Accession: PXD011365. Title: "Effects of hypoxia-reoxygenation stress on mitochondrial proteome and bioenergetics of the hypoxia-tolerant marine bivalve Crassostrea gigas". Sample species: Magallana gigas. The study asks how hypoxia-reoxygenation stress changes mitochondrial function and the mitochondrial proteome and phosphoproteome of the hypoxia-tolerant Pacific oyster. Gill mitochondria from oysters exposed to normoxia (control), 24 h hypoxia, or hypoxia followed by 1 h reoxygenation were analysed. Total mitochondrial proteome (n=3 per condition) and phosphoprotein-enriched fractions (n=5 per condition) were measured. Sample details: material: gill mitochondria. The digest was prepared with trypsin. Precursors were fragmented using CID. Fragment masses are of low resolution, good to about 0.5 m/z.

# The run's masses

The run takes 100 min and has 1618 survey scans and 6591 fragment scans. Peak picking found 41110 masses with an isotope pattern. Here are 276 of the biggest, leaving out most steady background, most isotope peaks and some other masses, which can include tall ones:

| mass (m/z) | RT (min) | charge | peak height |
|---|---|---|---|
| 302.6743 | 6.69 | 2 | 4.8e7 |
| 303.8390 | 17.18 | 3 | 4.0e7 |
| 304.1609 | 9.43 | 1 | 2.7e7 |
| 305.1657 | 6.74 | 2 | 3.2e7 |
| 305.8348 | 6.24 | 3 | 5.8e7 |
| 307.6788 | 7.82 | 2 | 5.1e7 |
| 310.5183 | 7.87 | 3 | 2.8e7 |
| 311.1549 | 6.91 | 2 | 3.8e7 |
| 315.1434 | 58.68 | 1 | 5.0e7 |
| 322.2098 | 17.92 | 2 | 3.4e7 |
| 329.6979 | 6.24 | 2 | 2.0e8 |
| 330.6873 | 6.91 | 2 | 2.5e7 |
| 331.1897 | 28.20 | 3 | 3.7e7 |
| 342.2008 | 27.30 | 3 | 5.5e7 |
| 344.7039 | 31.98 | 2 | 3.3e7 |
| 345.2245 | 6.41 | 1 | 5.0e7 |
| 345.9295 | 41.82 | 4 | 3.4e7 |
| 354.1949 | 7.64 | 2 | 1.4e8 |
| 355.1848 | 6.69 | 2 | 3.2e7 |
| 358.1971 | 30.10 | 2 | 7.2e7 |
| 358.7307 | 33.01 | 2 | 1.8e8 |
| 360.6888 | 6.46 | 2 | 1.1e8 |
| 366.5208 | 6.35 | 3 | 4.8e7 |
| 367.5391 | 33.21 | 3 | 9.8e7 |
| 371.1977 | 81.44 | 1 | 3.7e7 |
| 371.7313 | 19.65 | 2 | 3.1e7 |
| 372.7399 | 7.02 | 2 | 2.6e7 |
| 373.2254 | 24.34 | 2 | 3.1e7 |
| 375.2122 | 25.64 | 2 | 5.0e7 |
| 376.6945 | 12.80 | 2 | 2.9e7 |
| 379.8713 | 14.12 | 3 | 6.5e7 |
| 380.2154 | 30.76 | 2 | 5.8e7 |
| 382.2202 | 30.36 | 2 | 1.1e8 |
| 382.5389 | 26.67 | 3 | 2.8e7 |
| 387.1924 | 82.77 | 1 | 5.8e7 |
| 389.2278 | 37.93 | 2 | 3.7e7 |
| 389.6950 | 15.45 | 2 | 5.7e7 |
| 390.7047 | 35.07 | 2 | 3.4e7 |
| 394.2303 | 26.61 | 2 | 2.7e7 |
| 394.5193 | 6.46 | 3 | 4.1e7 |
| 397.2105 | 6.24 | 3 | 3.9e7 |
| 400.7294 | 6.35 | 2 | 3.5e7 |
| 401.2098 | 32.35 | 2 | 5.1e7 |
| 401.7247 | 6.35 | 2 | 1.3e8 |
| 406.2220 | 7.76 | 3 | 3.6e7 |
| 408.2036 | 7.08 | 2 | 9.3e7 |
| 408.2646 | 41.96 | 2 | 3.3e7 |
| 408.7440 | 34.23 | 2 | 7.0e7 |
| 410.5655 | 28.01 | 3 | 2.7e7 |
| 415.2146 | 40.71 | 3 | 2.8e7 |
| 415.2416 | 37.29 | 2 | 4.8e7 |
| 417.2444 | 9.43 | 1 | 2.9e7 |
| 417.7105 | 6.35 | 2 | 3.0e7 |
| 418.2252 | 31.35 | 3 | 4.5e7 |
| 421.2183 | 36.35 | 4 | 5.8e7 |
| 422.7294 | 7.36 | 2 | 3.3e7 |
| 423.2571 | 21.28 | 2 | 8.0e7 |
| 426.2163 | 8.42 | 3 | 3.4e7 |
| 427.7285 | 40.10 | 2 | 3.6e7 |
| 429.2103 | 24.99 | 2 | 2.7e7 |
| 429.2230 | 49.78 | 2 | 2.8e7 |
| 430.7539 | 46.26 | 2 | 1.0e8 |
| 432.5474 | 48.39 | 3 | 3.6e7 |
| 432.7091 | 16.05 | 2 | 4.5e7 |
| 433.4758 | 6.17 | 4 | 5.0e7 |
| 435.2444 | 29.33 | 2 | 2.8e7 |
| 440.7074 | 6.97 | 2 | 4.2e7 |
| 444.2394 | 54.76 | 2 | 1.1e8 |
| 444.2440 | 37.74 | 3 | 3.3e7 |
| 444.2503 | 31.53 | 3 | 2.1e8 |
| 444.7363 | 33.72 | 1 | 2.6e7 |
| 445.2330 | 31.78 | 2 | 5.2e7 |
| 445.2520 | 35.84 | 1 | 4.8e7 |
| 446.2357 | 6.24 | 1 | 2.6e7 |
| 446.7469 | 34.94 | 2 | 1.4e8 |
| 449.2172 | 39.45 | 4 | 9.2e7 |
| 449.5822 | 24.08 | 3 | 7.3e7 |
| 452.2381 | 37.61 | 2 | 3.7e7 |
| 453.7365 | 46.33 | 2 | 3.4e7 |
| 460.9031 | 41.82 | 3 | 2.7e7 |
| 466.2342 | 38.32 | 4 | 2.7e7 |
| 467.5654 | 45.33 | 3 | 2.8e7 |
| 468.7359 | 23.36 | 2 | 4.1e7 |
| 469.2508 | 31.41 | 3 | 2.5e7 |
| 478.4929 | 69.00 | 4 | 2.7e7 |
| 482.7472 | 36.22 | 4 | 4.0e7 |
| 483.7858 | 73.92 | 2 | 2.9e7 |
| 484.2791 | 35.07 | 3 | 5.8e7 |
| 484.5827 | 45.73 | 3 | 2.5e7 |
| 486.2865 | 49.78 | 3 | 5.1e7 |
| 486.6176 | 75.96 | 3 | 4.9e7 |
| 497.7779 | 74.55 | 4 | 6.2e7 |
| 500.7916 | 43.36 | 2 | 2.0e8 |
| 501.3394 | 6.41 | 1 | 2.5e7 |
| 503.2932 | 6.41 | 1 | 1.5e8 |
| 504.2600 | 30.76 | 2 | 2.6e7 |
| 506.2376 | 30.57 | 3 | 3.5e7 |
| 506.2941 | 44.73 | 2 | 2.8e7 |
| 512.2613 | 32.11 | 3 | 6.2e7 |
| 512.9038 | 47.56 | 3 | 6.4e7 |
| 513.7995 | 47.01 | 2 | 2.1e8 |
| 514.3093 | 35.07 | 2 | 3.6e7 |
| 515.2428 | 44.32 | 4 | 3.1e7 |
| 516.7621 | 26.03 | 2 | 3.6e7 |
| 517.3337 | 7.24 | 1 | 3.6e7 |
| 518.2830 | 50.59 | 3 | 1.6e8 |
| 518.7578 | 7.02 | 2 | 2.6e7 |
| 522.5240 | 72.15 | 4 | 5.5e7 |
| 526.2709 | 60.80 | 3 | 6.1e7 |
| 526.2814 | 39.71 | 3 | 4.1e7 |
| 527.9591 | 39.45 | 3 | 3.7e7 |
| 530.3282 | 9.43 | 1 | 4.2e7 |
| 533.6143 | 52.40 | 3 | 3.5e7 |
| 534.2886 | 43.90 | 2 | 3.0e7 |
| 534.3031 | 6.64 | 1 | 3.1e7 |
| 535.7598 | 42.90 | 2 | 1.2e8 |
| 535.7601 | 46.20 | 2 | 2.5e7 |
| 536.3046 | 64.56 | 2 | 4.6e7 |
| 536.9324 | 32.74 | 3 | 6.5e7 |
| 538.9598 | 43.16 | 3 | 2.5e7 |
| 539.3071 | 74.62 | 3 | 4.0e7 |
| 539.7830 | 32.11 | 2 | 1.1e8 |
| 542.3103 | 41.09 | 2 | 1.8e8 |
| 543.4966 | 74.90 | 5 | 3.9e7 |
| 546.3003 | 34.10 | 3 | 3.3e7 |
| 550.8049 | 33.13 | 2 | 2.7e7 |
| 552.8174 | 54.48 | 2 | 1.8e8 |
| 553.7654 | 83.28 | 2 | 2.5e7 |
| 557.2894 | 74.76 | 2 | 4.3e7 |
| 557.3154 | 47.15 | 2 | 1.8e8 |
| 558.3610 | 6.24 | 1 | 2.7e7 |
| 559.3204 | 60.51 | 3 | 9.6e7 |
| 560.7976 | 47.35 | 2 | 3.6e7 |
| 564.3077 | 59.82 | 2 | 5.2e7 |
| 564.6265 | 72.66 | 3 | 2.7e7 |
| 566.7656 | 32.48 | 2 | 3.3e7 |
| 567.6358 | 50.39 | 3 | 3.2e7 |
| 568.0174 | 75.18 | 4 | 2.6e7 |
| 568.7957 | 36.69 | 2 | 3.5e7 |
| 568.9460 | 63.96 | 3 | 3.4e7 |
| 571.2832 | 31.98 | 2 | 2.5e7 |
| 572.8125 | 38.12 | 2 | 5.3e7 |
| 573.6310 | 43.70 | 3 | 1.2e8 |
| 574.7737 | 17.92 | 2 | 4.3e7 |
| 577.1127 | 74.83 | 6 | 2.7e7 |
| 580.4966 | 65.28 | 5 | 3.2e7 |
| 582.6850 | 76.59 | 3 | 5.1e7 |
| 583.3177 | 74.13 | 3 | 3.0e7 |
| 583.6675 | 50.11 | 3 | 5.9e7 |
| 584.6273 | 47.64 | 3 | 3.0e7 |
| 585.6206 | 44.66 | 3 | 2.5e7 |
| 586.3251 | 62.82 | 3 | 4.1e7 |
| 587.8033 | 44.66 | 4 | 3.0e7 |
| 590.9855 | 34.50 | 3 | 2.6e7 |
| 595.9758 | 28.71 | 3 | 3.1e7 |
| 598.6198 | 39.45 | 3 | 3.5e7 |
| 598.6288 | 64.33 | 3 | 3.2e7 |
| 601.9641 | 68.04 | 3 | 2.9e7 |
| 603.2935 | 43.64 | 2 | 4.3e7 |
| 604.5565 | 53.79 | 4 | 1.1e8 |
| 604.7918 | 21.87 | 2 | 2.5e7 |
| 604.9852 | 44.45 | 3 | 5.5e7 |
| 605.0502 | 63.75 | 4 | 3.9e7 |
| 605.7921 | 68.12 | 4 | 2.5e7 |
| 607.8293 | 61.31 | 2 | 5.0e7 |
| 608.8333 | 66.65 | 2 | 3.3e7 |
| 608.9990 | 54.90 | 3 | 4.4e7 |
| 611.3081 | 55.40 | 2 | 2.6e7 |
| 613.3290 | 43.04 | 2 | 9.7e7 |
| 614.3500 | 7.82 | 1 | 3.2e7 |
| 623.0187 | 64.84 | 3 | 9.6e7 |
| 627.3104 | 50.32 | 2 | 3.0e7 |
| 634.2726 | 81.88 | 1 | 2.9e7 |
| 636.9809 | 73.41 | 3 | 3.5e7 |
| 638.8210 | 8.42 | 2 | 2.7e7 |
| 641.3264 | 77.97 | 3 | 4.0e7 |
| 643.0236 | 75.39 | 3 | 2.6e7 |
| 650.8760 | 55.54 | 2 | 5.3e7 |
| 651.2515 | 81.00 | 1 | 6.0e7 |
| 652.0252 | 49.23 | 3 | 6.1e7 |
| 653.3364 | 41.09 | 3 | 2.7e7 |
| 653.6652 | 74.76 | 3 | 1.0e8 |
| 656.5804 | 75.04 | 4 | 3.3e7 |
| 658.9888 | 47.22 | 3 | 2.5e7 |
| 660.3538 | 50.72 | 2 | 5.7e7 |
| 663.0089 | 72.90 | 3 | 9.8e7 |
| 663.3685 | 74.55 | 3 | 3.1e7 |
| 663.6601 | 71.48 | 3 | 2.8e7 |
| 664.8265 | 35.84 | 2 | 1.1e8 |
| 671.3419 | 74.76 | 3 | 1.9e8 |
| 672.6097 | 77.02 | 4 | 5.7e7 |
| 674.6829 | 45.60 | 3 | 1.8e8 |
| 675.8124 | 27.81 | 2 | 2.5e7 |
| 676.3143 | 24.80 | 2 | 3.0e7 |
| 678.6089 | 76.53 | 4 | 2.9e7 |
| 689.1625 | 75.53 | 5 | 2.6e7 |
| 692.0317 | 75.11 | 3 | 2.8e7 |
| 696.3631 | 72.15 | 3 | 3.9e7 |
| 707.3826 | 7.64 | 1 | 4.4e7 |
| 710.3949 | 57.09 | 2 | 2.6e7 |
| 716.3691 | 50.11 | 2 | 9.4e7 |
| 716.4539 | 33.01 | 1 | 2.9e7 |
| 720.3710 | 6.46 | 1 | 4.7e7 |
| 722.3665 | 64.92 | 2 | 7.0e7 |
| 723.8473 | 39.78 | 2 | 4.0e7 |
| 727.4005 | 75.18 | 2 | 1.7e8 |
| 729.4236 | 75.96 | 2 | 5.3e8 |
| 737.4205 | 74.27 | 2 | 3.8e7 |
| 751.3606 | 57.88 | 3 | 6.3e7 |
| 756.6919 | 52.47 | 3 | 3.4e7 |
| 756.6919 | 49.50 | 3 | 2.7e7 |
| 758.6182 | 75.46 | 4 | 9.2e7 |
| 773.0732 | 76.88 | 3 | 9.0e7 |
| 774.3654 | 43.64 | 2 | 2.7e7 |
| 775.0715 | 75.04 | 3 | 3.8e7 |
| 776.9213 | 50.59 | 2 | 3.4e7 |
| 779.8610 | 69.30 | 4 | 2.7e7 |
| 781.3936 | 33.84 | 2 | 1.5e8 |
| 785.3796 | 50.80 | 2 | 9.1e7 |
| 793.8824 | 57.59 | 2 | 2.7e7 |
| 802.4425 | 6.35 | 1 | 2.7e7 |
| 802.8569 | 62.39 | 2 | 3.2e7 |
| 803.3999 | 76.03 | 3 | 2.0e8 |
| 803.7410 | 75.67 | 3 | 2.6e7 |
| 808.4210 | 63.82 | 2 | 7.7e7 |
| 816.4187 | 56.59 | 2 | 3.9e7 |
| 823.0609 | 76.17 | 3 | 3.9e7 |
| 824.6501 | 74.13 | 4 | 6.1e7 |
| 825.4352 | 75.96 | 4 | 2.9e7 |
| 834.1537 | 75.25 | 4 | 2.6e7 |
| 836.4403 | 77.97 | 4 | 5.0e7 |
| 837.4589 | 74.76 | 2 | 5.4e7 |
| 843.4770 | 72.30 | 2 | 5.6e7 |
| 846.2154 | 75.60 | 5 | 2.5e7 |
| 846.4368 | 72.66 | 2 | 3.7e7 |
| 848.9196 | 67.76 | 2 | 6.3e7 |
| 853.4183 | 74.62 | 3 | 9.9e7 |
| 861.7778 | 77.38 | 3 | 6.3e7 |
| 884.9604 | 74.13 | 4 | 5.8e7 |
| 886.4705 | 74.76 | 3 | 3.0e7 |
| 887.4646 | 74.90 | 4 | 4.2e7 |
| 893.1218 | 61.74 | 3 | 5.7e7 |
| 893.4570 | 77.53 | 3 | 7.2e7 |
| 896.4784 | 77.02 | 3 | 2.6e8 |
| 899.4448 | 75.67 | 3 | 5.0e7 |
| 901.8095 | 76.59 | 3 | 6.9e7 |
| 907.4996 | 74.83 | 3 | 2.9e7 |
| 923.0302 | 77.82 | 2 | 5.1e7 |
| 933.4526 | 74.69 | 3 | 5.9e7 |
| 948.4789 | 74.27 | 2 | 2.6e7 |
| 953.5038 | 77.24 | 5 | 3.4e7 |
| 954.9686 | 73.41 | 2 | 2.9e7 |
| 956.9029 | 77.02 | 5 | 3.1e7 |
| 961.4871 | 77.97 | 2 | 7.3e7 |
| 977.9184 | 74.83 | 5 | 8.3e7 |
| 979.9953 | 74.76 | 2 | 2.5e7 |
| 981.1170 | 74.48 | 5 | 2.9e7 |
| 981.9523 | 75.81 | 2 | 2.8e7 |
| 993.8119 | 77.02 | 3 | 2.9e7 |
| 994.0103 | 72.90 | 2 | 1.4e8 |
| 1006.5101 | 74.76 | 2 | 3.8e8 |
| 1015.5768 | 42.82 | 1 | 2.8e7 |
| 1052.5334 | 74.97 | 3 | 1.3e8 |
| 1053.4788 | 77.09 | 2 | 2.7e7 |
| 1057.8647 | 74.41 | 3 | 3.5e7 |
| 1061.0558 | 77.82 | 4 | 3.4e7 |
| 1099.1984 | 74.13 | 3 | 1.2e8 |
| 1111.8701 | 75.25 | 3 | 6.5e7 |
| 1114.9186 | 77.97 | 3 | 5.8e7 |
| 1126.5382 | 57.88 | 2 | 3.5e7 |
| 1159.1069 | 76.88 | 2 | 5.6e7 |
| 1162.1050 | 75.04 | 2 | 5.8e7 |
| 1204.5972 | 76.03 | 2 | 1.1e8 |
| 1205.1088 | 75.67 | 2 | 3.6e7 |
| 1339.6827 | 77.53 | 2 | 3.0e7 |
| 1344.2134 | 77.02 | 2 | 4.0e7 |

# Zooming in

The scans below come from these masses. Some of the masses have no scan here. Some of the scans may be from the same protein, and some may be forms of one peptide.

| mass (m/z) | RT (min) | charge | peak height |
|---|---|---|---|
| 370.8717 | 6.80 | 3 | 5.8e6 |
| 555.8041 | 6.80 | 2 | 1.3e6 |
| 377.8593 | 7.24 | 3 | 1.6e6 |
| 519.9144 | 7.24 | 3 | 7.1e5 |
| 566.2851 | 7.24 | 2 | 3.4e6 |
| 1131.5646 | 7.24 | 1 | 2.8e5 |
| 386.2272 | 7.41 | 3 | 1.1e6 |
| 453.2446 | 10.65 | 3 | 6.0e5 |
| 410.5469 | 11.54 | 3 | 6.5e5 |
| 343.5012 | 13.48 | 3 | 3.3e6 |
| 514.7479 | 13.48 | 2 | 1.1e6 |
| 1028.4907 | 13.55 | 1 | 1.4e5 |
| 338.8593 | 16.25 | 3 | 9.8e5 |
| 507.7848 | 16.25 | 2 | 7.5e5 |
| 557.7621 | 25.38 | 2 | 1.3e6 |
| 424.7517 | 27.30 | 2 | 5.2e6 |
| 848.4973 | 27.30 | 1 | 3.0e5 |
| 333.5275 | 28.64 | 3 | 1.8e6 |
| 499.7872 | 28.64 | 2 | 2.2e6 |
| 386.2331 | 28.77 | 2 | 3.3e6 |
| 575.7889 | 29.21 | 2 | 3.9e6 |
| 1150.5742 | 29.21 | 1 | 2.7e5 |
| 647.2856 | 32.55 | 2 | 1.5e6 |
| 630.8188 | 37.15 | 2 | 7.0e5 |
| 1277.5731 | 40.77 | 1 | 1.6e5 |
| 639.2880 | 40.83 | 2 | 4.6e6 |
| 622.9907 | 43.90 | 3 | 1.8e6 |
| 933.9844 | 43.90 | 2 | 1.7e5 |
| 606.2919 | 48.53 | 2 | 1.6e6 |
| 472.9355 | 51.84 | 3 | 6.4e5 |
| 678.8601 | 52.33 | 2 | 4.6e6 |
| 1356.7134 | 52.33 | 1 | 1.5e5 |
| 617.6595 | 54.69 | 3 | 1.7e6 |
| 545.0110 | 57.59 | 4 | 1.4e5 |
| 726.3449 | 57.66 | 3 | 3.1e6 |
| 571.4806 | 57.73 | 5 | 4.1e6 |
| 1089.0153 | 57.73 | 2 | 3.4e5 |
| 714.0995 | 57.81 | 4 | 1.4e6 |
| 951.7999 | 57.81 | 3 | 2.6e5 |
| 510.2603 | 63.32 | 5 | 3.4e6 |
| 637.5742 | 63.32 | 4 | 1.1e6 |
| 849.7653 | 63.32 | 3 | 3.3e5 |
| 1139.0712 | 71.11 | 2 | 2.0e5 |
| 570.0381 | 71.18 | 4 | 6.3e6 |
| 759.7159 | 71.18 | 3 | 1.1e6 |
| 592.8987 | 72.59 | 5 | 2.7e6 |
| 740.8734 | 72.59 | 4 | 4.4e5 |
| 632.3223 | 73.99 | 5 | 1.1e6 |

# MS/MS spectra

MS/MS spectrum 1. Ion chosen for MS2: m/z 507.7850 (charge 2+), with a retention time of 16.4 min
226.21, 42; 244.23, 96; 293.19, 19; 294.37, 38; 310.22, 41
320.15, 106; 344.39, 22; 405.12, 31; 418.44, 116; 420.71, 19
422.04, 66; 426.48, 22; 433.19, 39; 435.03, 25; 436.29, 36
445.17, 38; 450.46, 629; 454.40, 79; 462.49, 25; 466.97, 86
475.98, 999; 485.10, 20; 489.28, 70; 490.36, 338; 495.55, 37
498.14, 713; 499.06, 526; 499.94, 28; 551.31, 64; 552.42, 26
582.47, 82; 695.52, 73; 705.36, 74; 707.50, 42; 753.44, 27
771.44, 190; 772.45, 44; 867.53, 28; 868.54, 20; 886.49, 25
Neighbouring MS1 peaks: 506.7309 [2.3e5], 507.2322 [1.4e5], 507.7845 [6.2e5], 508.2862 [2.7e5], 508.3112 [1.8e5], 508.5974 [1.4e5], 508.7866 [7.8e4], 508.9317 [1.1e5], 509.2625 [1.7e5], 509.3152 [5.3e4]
Peaks accounted for: {"244.23": "y2", "454.40": "y4", "582.47": "y5", "695.52": "y6", "450.46": "y8 2+", "320.15": "b3", "433.19": "b4", "771.44": "b7", "868.54": "b8", "226.21": "y2-H2O", "753.44": "b7-H2O", "772.45": "b7 M+1"}
Proposed peptide: DGM(+15.99)IKPLPK (secure)

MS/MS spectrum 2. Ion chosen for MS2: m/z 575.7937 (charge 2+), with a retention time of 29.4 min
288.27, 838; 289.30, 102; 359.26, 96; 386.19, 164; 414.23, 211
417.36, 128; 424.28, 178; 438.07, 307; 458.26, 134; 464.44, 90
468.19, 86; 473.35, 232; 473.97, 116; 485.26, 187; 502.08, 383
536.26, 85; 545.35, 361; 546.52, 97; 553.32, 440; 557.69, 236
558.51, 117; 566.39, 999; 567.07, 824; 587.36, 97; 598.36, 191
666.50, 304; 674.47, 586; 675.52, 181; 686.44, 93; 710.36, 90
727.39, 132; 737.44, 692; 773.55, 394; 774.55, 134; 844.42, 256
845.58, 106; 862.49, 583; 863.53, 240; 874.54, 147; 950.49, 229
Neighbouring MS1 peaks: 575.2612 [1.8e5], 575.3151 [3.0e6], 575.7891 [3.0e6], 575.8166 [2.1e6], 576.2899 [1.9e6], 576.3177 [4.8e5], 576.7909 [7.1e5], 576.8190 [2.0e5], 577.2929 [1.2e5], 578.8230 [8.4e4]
Peaks accounted for: {"424.28": "y3", "553.32": "y4", "666.50": "y5", "737.44": "y6", "950.49": "y8", "414.23": "b4", "485.26": "b5", "598.36": "b6", "727.39": "b7", "536.26": "y4-NH3", "468.19": "b5-NH3", "710.36": "b7-NH3", "386.19": "a4", "567.07": "precursor-H2O 2+"}
Proposed peptide: AENVALEYNK (probable)

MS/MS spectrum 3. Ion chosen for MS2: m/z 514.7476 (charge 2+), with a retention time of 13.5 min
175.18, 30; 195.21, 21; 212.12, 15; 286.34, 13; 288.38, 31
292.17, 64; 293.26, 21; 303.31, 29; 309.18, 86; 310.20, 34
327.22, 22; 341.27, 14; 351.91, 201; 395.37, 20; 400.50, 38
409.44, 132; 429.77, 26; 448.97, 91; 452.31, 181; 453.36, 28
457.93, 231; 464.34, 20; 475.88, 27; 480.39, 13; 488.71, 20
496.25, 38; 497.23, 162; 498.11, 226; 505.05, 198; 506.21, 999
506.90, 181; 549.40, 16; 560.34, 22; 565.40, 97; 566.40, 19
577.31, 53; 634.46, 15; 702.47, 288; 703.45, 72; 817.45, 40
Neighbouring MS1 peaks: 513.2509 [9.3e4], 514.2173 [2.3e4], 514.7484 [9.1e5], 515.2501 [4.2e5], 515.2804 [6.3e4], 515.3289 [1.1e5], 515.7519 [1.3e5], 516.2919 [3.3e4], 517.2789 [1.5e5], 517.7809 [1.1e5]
Peaks accounted for: {"175.18": "y1", "452.31": "y4", "565.40": "y5", "702.47": "y6", "351.91": "y6 2+", "817.45": "y7", "409.44": "y7 2+", "457.93": "y8 2+", "212.12": "b2", "327.22": "b3", "464.34": "b4", "577.31": "b5", "448.97": "y8-H2O 2+", "195.21": "b2-NH3", "309.18": "b3-H2O", "560.34": "b5-NH3", "506.21": "precursor-H2O 2+", "453.36": "y4 M+1", "566.40": "y5 M+1", "703.45": "y6 M+1"}
Proposed peptide: NPDHIGGYR (secure)

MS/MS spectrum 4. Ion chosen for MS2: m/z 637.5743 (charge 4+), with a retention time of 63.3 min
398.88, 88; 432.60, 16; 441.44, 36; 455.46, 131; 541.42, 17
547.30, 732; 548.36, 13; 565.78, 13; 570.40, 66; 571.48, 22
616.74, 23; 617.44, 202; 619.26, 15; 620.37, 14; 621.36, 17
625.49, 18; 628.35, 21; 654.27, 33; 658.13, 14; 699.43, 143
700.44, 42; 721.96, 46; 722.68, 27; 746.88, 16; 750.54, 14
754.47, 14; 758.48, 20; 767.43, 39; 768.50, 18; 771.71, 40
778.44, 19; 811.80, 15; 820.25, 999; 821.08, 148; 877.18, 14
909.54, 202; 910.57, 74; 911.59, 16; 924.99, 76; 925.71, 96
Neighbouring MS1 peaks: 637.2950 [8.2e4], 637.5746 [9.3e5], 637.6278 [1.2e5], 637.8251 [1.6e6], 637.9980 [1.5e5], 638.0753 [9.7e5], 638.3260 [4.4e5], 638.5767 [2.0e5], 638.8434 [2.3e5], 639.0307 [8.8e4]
Peaks accounted for: {"758.48": "y5", "721.96": "y11 2+", "771.71": "y12 2+", "820.25": "y13 2+", "547.30": "y13 3+", "924.99": "y15 2+", "617.44": "y15 3+", "570.40": "b5", "699.43": "b6", "398.88": "b7 2+", "909.54": "b8", "455.46": "b8 2+", "571.48": "b5 M+1", "700.44": "b6 M+1", "910.57": "b8 M+1"}
Proposed peptide: NREGIEPLPVEDVNKVWEHMR (probable)

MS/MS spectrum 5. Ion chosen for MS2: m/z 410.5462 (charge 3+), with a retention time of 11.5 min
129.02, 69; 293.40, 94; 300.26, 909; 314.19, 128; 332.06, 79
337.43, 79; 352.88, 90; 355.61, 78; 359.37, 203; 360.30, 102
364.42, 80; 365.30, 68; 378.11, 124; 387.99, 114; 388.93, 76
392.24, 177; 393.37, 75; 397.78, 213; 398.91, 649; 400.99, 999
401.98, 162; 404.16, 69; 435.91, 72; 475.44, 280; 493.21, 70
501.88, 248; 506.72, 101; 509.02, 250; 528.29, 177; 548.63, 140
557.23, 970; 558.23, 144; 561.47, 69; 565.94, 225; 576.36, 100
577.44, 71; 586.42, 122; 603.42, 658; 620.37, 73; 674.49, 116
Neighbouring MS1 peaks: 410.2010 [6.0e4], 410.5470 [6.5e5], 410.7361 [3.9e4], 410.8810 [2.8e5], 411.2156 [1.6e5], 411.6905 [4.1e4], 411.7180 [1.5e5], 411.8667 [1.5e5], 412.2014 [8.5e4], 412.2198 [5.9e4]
Peaks accounted for: {"475.44": "y4", "603.42": "y5", "501.88": "y8 2+", "565.94": "y9 2+", "528.29": "b4", "314.19": "b5 2+", "435.91": "b7 2+", "293.40": "y5-H2O 2+"}
Proposed peptide: VQHYVQDNVK (secure)

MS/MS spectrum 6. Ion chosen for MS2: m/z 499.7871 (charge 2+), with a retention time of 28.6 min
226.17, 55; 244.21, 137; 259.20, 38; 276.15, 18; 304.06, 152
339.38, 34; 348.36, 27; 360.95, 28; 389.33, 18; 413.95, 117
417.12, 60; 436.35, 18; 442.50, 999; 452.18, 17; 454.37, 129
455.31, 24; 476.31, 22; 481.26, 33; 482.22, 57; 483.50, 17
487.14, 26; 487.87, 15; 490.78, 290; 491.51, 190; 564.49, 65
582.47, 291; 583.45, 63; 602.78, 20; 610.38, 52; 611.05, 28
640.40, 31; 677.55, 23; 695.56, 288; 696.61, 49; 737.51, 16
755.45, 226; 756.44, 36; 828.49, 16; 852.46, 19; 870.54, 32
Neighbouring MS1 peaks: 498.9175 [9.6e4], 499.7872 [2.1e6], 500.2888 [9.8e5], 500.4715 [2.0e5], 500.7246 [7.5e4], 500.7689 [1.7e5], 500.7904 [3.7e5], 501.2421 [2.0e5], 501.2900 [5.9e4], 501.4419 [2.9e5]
Relative to scan 1, the neutral mass is about 16.00 Da lighter. Recurring here: scan 1's y2, y4, y5 and y6. Shifted by that mass, divided by the ion's charge: scan 1's b3 to 304.06, b4 to 417.12, b7 to 755.45, b8 to 852.46, y8 2+ to 442.50.
Peaks accounted for: {"244.21": "y2", "454.37": "y4", "582.47": "y5", "695.56": "y6", "348.36": "y6 2+", "413.95": "y7 2+", "442.50": "y8 2+", "304.06": "b3", "417.12": "b4", "755.45": "b7", "852.46": "b8", "226.17": "y2-H2O", "339.38": "y3-H2O", "564.49": "y5-H2O", "677.55": "y6-H2O", "276.15": "a3", "490.78": "precursor-H2O 2+", "455.31": "y4 M+1", "583.45": "y5 M+1", "696.61": "y6 M+1", "756.44": "b7 M+1"}
Proposed peptide: DGMIKPLPK (secure)

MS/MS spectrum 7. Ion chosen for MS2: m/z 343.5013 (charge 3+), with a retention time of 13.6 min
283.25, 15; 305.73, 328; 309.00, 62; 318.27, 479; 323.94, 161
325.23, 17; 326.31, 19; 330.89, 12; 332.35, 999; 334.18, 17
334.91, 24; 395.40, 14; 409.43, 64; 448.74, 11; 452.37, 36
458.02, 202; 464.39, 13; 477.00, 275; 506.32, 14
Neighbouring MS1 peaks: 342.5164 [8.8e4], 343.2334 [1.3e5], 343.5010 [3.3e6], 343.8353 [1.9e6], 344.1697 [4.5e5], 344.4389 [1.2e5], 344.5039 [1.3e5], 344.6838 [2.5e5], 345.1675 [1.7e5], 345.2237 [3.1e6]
Same neutral mass as scan 3, at another charge and at about the same time. Shared peaks include that scan's y4, y7 2+ and y8 2+.
Peaks accounted for: {"452.37": "y4", "409.43": "y7 2+", "458.02": "y8 2+", "305.73": "y8 3+"}
Proposed peptide: NPDHIGGYR (probable)

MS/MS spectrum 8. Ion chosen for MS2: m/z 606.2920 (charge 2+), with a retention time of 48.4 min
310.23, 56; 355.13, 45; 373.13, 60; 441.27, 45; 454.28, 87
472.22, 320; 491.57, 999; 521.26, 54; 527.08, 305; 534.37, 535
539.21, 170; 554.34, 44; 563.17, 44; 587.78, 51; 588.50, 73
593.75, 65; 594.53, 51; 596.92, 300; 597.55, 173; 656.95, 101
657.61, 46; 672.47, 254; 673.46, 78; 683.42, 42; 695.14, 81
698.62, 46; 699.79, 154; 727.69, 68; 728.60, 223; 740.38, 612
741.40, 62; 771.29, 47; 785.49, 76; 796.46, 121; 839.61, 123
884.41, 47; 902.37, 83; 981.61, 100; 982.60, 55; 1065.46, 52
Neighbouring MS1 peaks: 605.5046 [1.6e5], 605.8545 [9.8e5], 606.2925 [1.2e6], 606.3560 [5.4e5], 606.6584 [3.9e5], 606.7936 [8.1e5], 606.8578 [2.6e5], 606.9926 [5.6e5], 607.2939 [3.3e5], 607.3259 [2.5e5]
Peaks accounted for: {"310.23": "y2", "441.27": "y3", "554.34": "y4", "683.42": "y5", "740.38": "y6", "839.61": "y7", "534.37": "y9 2+", "373.13": "b4", "472.22": "b5", "771.29": "b8", "902.37": "b9", "1065.46": "b10", "355.13": "b4-H2O", "454.28": "b5-H2O", "884.41": "b9-H2O", "596.92": "precursor-H2O 2+", "741.40": "y6 M+1"}
Proposed peptide: SGPMVGELMYK (secure)

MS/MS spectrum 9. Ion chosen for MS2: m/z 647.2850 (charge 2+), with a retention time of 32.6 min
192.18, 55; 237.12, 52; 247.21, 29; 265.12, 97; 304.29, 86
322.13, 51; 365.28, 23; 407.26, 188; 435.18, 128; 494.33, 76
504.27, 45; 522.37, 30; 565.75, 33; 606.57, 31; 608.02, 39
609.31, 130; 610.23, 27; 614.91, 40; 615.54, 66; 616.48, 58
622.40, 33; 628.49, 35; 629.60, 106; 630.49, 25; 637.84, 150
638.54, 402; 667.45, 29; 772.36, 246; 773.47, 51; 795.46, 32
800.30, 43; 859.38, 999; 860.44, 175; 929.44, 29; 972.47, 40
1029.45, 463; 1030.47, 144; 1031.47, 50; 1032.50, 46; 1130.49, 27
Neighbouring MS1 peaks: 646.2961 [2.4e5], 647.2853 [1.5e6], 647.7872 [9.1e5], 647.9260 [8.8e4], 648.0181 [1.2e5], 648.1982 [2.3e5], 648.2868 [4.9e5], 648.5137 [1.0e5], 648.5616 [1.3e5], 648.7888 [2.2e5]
Peaks accounted for: {"365.28": "y3", "609.31": "y5", "772.36": "y6", "859.38": "y7", "1029.45": "y9", "1130.49": "y10", "565.75": "y10 2+", "265.12": "b2", "322.13": "b3", "435.18": "b4", "522.37": "b5", "800.30": "b7", "929.44": "b8", "247.21": "b2-H2O", "304.29": "b3-H2O", "504.27": "b5-H2O", "667.45": "b6-H2O", "237.12": "a2", "407.26": "a4", "638.54": "precursor-H2O 2+", "610.23": "y5 M+1", "773.47": "y6 M+1", "860.44": "y7 M+1", "1030.47": "y9 M+1"}
Proposed peptide: YTGISYDEAM(+15.99)K (secure)

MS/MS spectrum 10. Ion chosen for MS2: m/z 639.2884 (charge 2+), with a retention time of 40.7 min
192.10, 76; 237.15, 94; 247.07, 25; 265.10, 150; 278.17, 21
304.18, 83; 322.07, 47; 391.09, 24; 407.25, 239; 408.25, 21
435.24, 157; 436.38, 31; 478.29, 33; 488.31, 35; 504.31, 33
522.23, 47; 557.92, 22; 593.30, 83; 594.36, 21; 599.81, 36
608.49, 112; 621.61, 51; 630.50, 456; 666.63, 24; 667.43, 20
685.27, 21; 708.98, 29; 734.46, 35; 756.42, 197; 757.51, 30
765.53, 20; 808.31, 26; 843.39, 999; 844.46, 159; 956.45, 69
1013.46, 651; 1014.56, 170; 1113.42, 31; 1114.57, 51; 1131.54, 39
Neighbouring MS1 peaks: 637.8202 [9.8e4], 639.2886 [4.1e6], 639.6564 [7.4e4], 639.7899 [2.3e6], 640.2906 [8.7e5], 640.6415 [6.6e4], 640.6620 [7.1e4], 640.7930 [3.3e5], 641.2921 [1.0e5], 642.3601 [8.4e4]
Against scan 9, the neutral mass is about 15.99 Da lighter. Recurring here: scan 9's b2, b3, b4 and b5. Shifted by that mass: that scan's y5 to 593.30, y6 to 756.42, y7 to 843.39, y9 to 1013.46, y10 to 1114.57.
Peaks accounted for: {"278.17": "y2", "478.29": "y4", "593.30": "y5", "756.42": "y6", "843.39": "y7", "956.45": "y8", "1013.46": "y9", "1114.57": "y10", "557.92": "y10 2+", "265.10": "b2", "322.07": "b3", "435.24": "b4", "522.23": "b5", "685.27": "b6", "1131.54": "b10", "247.07": "b2-H2O", "304.18": "b3-H2O", "504.31": "b5-H2O", "1113.42": "b10-H2O", "237.15": "a2", "407.25": "a4", "630.50": "precursor-H2O 2+", "436.38": "b4 M+1", "594.36": "y5 M+1", "757.51": "y6 M+1", "844.46": "y7 M+1", "1014.56": "y9 M+1"}
Proposed peptide: YTGISYDEAMK (secure)

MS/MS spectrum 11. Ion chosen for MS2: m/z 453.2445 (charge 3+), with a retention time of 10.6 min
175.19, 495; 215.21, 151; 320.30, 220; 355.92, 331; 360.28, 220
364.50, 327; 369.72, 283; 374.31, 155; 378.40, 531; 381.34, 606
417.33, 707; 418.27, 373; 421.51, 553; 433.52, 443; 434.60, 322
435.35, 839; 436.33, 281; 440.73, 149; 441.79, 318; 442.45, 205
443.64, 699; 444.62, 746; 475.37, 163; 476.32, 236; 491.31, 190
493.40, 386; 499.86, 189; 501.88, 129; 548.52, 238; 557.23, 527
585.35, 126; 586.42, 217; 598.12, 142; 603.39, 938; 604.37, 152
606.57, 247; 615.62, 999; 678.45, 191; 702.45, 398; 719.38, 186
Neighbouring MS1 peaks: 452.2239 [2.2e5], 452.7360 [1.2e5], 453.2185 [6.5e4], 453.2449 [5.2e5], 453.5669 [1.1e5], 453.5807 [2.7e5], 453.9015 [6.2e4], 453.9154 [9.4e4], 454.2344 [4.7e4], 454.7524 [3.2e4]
Relative to scan 5, the neutral mass is about 128.09 Da heavier. Recurring here: that scan's y5 and y8 2+. Moved by the same mass, divided by the ion's charge: that scan's b5 2+ to 378.40 (b6 2+ here), b7 2+ to 499.86 (b8 2+ here).
Peaks accounted for: {"360.28": "y3", "603.39": "y5", "702.45": "y6", "433.52": "y7 2+", "501.88": "y8 2+", "615.62": "y10 2+", "493.40": "b4", "378.40": "b6 2+", "442.45": "b7 2+", "499.86": "b8 2+", "585.35": "y5-H2O", "476.32": "b4-NH3", "475.37": "y4 or b4-H2O", "606.57": "b10 2+ or y10-H2O 2+", "604.37": "y5 M+1"}
Proposed peptide: KVQHYVQDNVK (secure)

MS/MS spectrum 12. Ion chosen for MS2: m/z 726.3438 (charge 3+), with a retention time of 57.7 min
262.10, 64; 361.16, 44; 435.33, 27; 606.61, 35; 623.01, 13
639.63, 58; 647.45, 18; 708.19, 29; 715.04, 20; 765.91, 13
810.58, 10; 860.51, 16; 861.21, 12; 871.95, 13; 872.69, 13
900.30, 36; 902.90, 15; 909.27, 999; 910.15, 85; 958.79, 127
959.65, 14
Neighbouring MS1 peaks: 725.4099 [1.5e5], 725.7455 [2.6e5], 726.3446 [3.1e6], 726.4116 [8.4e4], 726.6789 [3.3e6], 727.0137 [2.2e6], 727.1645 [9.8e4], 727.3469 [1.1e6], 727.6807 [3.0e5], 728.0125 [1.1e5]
Peaks accounted for: {"435.33": "y3", "708.19": "y12 2+", "909.27": "y16 2+", "606.61": "y16 3+", "958.79": "y17 2+", "639.63": "y17 3+", "262.10": "b2", "361.16": "b3"}
Proposed peptide: FNVPTGFGIHQSMNPDPYR (probable)

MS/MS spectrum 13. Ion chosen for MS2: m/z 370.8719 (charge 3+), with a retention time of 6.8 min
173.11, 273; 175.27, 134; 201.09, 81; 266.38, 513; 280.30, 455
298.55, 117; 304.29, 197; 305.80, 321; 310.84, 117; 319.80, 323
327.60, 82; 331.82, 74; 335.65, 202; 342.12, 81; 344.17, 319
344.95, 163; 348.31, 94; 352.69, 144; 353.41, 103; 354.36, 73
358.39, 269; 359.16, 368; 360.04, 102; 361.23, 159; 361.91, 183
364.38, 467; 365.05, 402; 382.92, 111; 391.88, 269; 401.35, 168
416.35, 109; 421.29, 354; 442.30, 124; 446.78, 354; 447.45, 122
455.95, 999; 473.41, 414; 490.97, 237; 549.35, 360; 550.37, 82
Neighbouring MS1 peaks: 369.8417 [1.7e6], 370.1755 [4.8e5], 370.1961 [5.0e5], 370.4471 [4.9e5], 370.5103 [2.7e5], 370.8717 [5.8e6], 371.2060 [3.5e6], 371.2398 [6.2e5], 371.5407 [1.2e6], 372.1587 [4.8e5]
Peaks accounted for: {"175.27": "y1", "359.16": "y3", "416.35": "y4", "473.41": "y5", "305.80": "y6 2+", "391.88": "y8 2+", "455.95": "y9 2+", "201.09": "b2", "319.80": "b6 2+", "348.31": "b7 2+", "365.05": "precursor-H2O 3+", "360.04": "y3 M+1"}
Proposed peptide: SLKGDHGGALR (secure)

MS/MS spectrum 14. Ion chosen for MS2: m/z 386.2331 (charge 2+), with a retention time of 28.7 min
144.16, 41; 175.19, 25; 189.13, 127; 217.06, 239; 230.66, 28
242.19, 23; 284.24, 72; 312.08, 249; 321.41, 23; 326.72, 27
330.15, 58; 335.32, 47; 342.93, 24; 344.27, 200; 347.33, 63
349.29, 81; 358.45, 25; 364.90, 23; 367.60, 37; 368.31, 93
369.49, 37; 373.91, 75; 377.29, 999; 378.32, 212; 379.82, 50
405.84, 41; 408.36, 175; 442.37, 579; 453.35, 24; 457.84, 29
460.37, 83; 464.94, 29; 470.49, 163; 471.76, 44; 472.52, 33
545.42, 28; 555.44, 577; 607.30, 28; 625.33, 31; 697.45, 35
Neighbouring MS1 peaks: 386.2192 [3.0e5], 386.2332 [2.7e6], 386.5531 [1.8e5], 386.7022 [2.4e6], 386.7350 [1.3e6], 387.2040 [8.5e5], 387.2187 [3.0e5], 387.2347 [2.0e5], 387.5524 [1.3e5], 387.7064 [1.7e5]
Peaks accounted for: {"442.37": "y4", "555.44": "y5", "217.06": "b2", "330.15": "b3", "625.33": "b6", "312.08": "b3-H2O", "607.30": "b6-H2O", "189.13": "a2", "377.29": "precursor-H2O 2+"}
Proposed peptide: DTIPVVK (uncertain)

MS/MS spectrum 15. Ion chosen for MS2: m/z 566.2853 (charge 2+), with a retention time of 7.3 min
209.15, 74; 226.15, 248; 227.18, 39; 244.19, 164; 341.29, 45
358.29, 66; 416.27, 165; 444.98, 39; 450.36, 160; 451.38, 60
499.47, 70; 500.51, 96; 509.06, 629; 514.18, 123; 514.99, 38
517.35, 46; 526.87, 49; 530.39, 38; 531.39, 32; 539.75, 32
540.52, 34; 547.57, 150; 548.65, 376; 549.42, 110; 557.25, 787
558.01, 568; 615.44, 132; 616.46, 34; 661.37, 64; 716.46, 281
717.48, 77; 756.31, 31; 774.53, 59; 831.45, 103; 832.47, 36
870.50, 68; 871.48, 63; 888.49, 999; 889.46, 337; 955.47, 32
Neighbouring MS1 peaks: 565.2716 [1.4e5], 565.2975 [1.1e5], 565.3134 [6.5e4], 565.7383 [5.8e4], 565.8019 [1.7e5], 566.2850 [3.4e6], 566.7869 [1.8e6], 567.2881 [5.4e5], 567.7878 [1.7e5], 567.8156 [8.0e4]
Peaks accounted for: {"358.29": "y3", "615.44": "y6", "716.46": "y7", "831.45": "y8", "888.49": "y9", "509.06": "y10 2+", "416.27": "b4", "517.35": "b5", "661.37": "b7", "774.53": "b8", "341.29": "y3-NH3", "540.52": "y5-H2O", "226.15": "b2-H2O", "756.31": "b8-H2O", "244.19": "b2 or y2", "557.25": "precursor-H2O 2+", "616.46": "y6 M+1", "717.48": "y7 M+1", "832.47": "y8 M+1", "889.46": "y9 M+1"}
Proposed peptide: DKGDTGSINPK (secure)

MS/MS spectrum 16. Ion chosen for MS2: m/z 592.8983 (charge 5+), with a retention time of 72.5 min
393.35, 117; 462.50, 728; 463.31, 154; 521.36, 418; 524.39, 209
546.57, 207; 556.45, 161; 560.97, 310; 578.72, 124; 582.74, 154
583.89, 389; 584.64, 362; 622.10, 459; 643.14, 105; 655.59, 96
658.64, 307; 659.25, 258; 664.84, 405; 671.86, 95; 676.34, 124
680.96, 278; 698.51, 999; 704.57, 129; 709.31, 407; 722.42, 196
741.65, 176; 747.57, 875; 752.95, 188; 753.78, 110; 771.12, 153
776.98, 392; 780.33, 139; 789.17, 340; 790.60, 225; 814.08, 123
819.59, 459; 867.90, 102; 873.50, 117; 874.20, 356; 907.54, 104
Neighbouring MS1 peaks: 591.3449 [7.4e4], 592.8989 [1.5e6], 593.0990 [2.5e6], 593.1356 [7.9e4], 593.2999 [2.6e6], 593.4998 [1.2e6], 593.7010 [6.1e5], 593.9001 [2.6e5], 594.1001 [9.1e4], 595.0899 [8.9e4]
Peaks accounted for: {"393.35": "y3", "521.36": "y4", "546.57": "y13 3+", "722.42": "b6", "789.17": "b13 2+", "752.95": "b18 3+"}
Proposed peptide: KITYSEFTQLIHDFHEEHALQAFR (probable)

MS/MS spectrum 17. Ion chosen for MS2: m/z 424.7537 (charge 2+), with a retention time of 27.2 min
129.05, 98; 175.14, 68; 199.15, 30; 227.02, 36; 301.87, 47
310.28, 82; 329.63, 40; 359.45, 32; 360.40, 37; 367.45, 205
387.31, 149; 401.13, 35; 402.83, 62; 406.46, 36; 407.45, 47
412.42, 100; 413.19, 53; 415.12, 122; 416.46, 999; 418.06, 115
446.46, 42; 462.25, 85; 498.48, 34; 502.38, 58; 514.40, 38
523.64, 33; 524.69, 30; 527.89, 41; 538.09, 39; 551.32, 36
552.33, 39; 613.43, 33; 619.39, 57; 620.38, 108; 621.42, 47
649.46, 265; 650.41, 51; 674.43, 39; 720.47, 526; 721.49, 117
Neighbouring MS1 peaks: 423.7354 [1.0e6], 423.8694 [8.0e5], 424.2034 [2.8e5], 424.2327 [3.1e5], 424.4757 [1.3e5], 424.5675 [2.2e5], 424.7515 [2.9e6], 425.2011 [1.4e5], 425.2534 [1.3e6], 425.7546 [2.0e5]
Peaks accounted for: {"175.14": "y1", "387.31": "y3", "502.38": "y4", "649.46": "y5", "720.47": "y6", "462.25": "b4", "674.43": "b6", "650.41": "y5 M+1", "721.49": "y6 M+1"}
Proposed peptide: KAFDIVR (secure)

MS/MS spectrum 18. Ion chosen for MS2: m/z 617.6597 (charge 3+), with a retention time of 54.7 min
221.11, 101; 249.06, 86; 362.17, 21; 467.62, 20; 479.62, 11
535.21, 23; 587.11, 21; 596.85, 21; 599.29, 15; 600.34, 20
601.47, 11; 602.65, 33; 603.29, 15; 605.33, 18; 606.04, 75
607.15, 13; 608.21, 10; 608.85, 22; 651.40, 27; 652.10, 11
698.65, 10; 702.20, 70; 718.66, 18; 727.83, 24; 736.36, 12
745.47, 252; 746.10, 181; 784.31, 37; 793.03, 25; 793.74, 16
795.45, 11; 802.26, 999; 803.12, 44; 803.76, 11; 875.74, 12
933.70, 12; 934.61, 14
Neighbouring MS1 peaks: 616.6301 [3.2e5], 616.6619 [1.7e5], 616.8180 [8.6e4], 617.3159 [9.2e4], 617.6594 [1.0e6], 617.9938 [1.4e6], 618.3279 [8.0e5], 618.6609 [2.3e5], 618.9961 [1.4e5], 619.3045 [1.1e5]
Peaks accounted for: {"587.11": "y10 2+", "702.20": "y12 2+", "745.47": "y13 2+", "802.26": "y14 2+", "535.21": "y14 3+", "249.06": "b2", "362.17": "b3", "793.03": "y14-H2O 2+", "221.11": "a2"}
Proposed peptide: TFISTENMRDTIPVVK (secure)

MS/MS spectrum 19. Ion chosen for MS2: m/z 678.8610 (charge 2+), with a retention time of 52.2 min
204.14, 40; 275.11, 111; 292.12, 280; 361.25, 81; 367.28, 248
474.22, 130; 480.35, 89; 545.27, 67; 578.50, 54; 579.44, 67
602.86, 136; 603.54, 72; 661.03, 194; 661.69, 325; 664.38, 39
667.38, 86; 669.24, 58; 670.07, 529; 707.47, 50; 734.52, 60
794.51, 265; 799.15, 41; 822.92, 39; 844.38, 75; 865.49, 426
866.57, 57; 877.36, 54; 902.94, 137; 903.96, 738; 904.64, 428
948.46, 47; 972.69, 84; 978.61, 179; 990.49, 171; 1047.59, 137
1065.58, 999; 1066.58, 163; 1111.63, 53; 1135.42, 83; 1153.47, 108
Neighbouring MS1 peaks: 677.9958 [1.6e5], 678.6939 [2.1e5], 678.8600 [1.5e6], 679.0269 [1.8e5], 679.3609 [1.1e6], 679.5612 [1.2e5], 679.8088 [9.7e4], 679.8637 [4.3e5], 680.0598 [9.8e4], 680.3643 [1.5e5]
Peaks accounted for: {"204.14": "y2", "367.28": "y3", "480.35": "y4", "579.44": "y5", "707.47": "y6", "794.51": "y7", "865.49": "y8", "978.61": "y9", "1065.58": "y10", "292.12": "b2", "877.36": "b8", "990.49": "b9", "1153.47": "b10", "1047.59": "y10-H2O", "275.11": "b2-NH3", "361.25": "b3-H2O", "474.22": "b4-H2O", "545.27": "b5-H2O", "670.07": "precursor-H2O 2+", "866.57": "y8 M+1", "1066.58": "y10 M+1"}
Proposed peptide: YQSIASQVLYGK (secure)

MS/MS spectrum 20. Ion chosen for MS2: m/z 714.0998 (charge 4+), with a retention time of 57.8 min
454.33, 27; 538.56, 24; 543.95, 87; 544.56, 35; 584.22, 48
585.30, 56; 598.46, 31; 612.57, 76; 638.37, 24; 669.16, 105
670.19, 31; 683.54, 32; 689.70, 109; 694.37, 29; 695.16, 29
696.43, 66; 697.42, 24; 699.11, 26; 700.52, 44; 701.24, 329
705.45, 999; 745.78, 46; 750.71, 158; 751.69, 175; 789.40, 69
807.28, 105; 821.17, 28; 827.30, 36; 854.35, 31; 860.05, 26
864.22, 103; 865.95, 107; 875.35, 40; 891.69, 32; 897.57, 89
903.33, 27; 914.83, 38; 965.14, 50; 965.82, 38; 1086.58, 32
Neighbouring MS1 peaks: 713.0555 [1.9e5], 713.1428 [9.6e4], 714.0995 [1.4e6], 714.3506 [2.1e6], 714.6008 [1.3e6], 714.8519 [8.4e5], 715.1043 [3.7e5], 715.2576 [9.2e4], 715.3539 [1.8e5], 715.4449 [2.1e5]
Peaks accounted for: {"638.37": "y5", "1086.58": "y9", "543.95": "y9 2+", "864.22": "y14 2+", "965.14": "y16 2+", "689.70": "y17 3+", "751.69": "y18 3+", "585.30": "b5-NH3", "669.16": "y11 2+ or b11-H2O 2+", "750.71": "y12 2+ or b12-H2O 2+", "807.28": "y13 2+ or b13-H2O 2+"}
Proposed peptide: QMDNLWHTTNIYLHPTIHQYAEK (secure)

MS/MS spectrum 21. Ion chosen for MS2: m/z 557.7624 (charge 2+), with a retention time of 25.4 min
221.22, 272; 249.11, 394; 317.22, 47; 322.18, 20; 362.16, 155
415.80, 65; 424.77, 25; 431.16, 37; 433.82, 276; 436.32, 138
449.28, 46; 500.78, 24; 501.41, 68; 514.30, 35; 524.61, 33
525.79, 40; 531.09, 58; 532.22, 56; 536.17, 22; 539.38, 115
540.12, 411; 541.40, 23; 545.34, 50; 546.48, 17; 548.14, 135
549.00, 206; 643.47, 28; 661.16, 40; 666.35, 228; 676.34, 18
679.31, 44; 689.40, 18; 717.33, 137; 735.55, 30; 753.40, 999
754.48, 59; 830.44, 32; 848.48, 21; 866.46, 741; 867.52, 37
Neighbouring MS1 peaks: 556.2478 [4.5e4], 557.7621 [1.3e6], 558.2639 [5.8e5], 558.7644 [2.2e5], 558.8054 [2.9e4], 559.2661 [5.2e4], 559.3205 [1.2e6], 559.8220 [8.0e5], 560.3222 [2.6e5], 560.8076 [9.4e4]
Relative to scan 18, the neutral mass is about 736.45 Da lighter. Shared peaks include that scan's b2 and b3. Shifted by that mass, divided by the ion's charge: that scan's y14 2+ to 433.82 (y7 2+ here).
Peaks accounted for: {"322.18": "y2", "436.32": "y3", "666.35": "y5", "753.40": "y6", "866.46": "y7", "433.82": "y7 2+", "249.11": "b2", "362.16": "b3", "449.28": "b4", "679.31": "b6", "848.48": "y7-H2O", "221.22": "a2", "549.00": "precursor-H2O 2+", "754.48": "y6 M+1", "867.52": "y7 M+1"}
Proposed peptide: TFISTENM(+15.99)R (secure)

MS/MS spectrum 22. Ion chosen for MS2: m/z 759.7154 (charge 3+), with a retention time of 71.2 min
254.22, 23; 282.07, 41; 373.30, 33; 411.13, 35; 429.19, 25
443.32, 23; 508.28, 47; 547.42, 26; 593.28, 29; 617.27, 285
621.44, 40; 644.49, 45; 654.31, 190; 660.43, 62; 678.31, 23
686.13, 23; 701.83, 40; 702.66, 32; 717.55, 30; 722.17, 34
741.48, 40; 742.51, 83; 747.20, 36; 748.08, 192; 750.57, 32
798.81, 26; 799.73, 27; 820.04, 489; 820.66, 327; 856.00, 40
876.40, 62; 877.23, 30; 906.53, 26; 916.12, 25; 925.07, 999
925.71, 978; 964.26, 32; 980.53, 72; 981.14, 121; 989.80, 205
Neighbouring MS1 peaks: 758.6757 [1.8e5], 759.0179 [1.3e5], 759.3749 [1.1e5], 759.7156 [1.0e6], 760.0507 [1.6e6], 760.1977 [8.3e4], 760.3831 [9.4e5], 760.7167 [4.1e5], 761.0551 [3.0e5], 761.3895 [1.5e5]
Against scan 4, this peptide measures about 270.14 Da lighter. Shared peaks include scan 4's y13 2+, y15 2+ and y15 3+. Moved by the same mass: scan 4's b6 to 429.19 (b4 here).
Peaks accounted for: {"443.32": "y3", "820.04": "y13 2+", "876.40": "y14 2+", "925.07": "y15 2+", "617.27": "y15 3+", "989.80": "y16 2+", "429.19": "b4", "282.07": "b3-H2O", "411.13": "b4-H2O", "508.28": "b5-H2O"}
Proposed peptide: EGIEPLPVEDVNKVWEHMR (probable)

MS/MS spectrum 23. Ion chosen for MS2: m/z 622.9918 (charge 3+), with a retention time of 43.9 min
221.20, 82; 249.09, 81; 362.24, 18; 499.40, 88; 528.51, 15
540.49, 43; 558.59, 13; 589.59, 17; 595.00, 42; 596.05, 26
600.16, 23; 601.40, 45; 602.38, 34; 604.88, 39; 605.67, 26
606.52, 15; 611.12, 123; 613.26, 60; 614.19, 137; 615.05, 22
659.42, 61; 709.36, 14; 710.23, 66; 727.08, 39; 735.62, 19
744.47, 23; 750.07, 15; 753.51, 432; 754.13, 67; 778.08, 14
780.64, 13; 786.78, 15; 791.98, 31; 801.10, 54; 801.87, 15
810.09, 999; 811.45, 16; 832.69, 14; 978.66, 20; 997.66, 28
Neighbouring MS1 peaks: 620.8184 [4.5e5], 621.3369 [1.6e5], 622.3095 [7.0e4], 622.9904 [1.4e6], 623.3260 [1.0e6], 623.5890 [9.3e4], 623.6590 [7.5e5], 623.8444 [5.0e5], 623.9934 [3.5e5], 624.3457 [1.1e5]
Against scan 18, this peptide measures about 16.00 Da heavier. Recurring here: scan 18's b2. Moved by the same mass, divided by the ion's charge: that scan's y10 2+ to 595.00, y12 2+ to 710.23, y13 2+ to 753.51, y14 2+ to 810.09.
Peaks accounted for: {"595.00": "y10 2+", "659.42": "y11 2+", "710.23": "y12 2+", "753.51": "y13 2+", "810.09": "y14 2+", "249.09": "b2", "744.47": "y13-H2O 2+", "801.10": "y14-H2O 2+", "221.20": "a2"}
Proposed peptide: TFISTENM(+15.99)RDTIPVVK (secure)

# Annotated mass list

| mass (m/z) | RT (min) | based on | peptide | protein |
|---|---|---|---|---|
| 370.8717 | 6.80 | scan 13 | SLKGDHGGALR | Bacterial surface antigen (D15) domain-containing protein (A0A8W8MW13) |
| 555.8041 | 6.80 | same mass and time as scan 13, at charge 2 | SLKGDHGGALR | Bacterial surface antigen (D15) domain-containing protein (A0A8W8MW13) |
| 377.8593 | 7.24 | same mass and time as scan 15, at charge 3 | DKGDTGSINPK | Calcium-binding mitochondrial carrier protein Aralar1 (K1QSK4) |
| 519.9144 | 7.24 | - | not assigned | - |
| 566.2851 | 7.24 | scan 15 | DKGDTGSINPK | Calcium-binding mitochondrial carrier protein Aralar1 (K1QSK4) |
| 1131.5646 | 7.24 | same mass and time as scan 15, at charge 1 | DKGDTGSINPK | Calcium-binding mitochondrial carrier protein Aralar1 (K1QSK4) |
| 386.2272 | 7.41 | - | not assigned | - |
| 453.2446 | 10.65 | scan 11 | KVQHYVQDNVK | phosphoenolpyruvate carboxykinase (GTP) (A0A8W8KGD5) |
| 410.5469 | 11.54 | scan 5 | VQHYVQDNVK | phosphoenolpyruvate carboxykinase (GTP) (A0A8W8KGD5) |
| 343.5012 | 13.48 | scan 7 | NPDHIGGYR | Calcium-binding mitochondrial carrier protein Aralar1 (K1QSK4) |
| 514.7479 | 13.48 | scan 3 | NPDHIGGYR | Calcium-binding mitochondrial carrier protein Aralar1 (K1QSK4) |
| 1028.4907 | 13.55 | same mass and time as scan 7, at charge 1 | NPDHIGGYR | Calcium-binding mitochondrial carrier protein Aralar1 (K1QSK4) |
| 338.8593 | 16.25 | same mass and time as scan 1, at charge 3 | DGM(+15.99)IKPLPK | phosphoenolpyruvate carboxykinase (GTP) (A0A8W8KGD5) |
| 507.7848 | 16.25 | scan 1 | DGM(+15.99)IKPLPK | phosphoenolpyruvate carboxykinase (GTP) (A0A8W8KGD5) |
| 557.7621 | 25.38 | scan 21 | TFISTENM(+15.99)R | phosphoenolpyruvate carboxykinase (GTP) (A0A8W8KGD5) |
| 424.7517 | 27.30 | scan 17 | KAFDIVR | Alanine--glyoxylate aminotransferase 2, mitochondrial (A0A8W8K423) |
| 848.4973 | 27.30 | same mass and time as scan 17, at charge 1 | KAFDIVR | Alanine--glyoxylate aminotransferase 2, mitochondrial (A0A8W8K423) |
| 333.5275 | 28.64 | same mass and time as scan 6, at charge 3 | DGMIKPLPK | phosphoenolpyruvate carboxykinase (GTP) (A0A8W8KGD5) |
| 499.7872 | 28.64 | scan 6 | DGMIKPLPK | phosphoenolpyruvate carboxykinase (GTP) (A0A8W8KGD5) |
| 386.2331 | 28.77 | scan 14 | DTIPVVK (only a guess) | phosphoenolpyruvate carboxykinase (GTP) (A0A8W8KGD5), if the peptide is right |
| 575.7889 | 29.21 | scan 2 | AENVALEYNK | Bacterial surface antigen (D15) domain-containing protein (A0A8W8MW13) |
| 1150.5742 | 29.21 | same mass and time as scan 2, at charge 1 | AENVALEYNK | Bacterial surface antigen (D15) domain-containing protein (A0A8W8MW13) |
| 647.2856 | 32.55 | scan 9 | YTGISYDEAM(+15.99)K | Alanine--glyoxylate aminotransferase 2, mitochondrial (A0A8W8K423) |
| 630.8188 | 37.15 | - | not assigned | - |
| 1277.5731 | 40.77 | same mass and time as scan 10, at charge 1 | YTGISYDEAMK | Alanine--glyoxylate aminotransferase 2, mitochondrial (A0A8W8K423) |
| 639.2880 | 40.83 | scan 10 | YTGISYDEAMK | Alanine--glyoxylate aminotransferase 2, mitochondrial (A0A8W8K423) |
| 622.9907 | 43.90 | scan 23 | TFISTENM(+15.99)RDTIPVVK | phosphoenolpyruvate carboxykinase (GTP) (A0A8W8KGD5) |
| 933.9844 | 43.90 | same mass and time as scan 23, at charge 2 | TFISTENM(+15.99)RDTIPVVK | phosphoenolpyruvate carboxykinase (GTP) (A0A8W8KGD5) |
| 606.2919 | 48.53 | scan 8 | SGPMVGELMYK | Calcium-binding mitochondrial carrier protein Aralar1 (K1QSK4) |
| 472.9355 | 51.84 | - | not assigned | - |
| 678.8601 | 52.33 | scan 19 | YQSIASQVLYGK | phosphoenolpyruvate carboxykinase (GTP) (A0A8W8KGD5) |
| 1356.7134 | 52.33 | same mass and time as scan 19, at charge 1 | YQSIASQVLYGK | phosphoenolpyruvate carboxykinase (GTP) (A0A8W8KGD5) |
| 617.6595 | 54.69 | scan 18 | TFISTENMRDTIPVVK | phosphoenolpyruvate carboxykinase (GTP) (A0A8W8KGD5) |
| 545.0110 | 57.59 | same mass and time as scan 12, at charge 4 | FNVPTGFGIHQSMNPDPYR | Alanine--glyoxylate aminotransferase 2, mitochondrial (A0A8W8K423) |
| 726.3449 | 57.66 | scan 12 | FNVPTGFGIHQSMNPDPYR | Alanine--glyoxylate aminotransferase 2, mitochondrial (A0A8W8K423) |
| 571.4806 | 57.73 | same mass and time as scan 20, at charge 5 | QMDNLWHTTNIYLHPTIHQYAEK | Alanine--glyoxylate aminotransferase 2, mitochondrial (A0A8W8K423) |
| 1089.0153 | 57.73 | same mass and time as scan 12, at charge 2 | FNVPTGFGIHQSMNPDPYR | Alanine--glyoxylate aminotransferase 2, mitochondrial (A0A8W8K423) |
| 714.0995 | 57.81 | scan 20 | QMDNLWHTTNIYLHPTIHQYAEK | Alanine--glyoxylate aminotransferase 2, mitochondrial (A0A8W8K423) |
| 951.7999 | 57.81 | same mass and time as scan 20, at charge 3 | QMDNLWHTTNIYLHPTIHQYAEK | Alanine--glyoxylate aminotransferase 2, mitochondrial (A0A8W8K423) |
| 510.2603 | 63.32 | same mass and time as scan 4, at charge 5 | NREGIEPLPVEDVNKVWEHMR | Alanine--glyoxylate aminotransferase 2, mitochondrial (A0A8W8K423) |
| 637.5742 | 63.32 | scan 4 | NREGIEPLPVEDVNKVWEHMR | Alanine--glyoxylate aminotransferase 2, mitochondrial (A0A8W8K423) |
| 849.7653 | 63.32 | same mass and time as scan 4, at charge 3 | NREGIEPLPVEDVNKVWEHMR | Alanine--glyoxylate aminotransferase 2, mitochondrial (A0A8W8K423) |
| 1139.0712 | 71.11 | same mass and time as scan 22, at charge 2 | EGIEPLPVEDVNKVWEHMR | Alanine--glyoxylate aminotransferase 2, mitochondrial (A0A8W8K423) |
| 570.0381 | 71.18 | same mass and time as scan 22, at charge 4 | EGIEPLPVEDVNKVWEHMR | Alanine--glyoxylate aminotransferase 2, mitochondrial (A0A8W8K423) |
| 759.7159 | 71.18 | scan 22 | EGIEPLPVEDVNKVWEHMR | Alanine--glyoxylate aminotransferase 2, mitochondrial (A0A8W8K423) |
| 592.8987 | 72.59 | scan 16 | KITYSEFTQLIHDFHEEHALQAFR | Calcium-binding mitochondrial carrier protein Aralar1 (K1QSK4) |
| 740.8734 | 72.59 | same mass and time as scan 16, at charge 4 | KITYSEFTQLIHDFHEEHALQAFR | Calcium-binding mitochondrial carrier protein Aralar1 (K1QSK4) |
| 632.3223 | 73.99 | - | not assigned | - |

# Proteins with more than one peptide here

- Scans 1, 5, 6, 11, 18, 19, 21 and 23: 6 peptides of phosphoenolpyruvate carboxykinase (GTP) (A0A8W8KGD5, Magallana gigas). These scans cover residues 43-54, 61-71, 98-106 and 127-142 of its 660 residues. Scan 14 may belong here too.
- Scans 2 and 13: 2 peptides of Bacterial surface antigen (D15) domain-containing protein (A0A8W8MW13, Magallana gigas). These scans cover residues 128-148 of its 442 residues.
- Scans 3, 7, 8, 15 and 16: 4 peptides of Calcium-binding mitochondrial carrier protein Aralar1 (CGI_10018434, K1QSK4, Magallana gigas). These scans cover residues 590-613, 616-626, 809-819 and 1080-1088 of its 1114 residues.
- Scans 4, 9, 10, 12, 17, 20 and 22: 6 peptides of Alanine--glyoxylate aminotransferase 2, mitochondrial (A0A8W8K423, Magallana gigas). These scans cover residues 35-45, 107-129, 192-210, 283-289 and 422-442 of its 486 residues.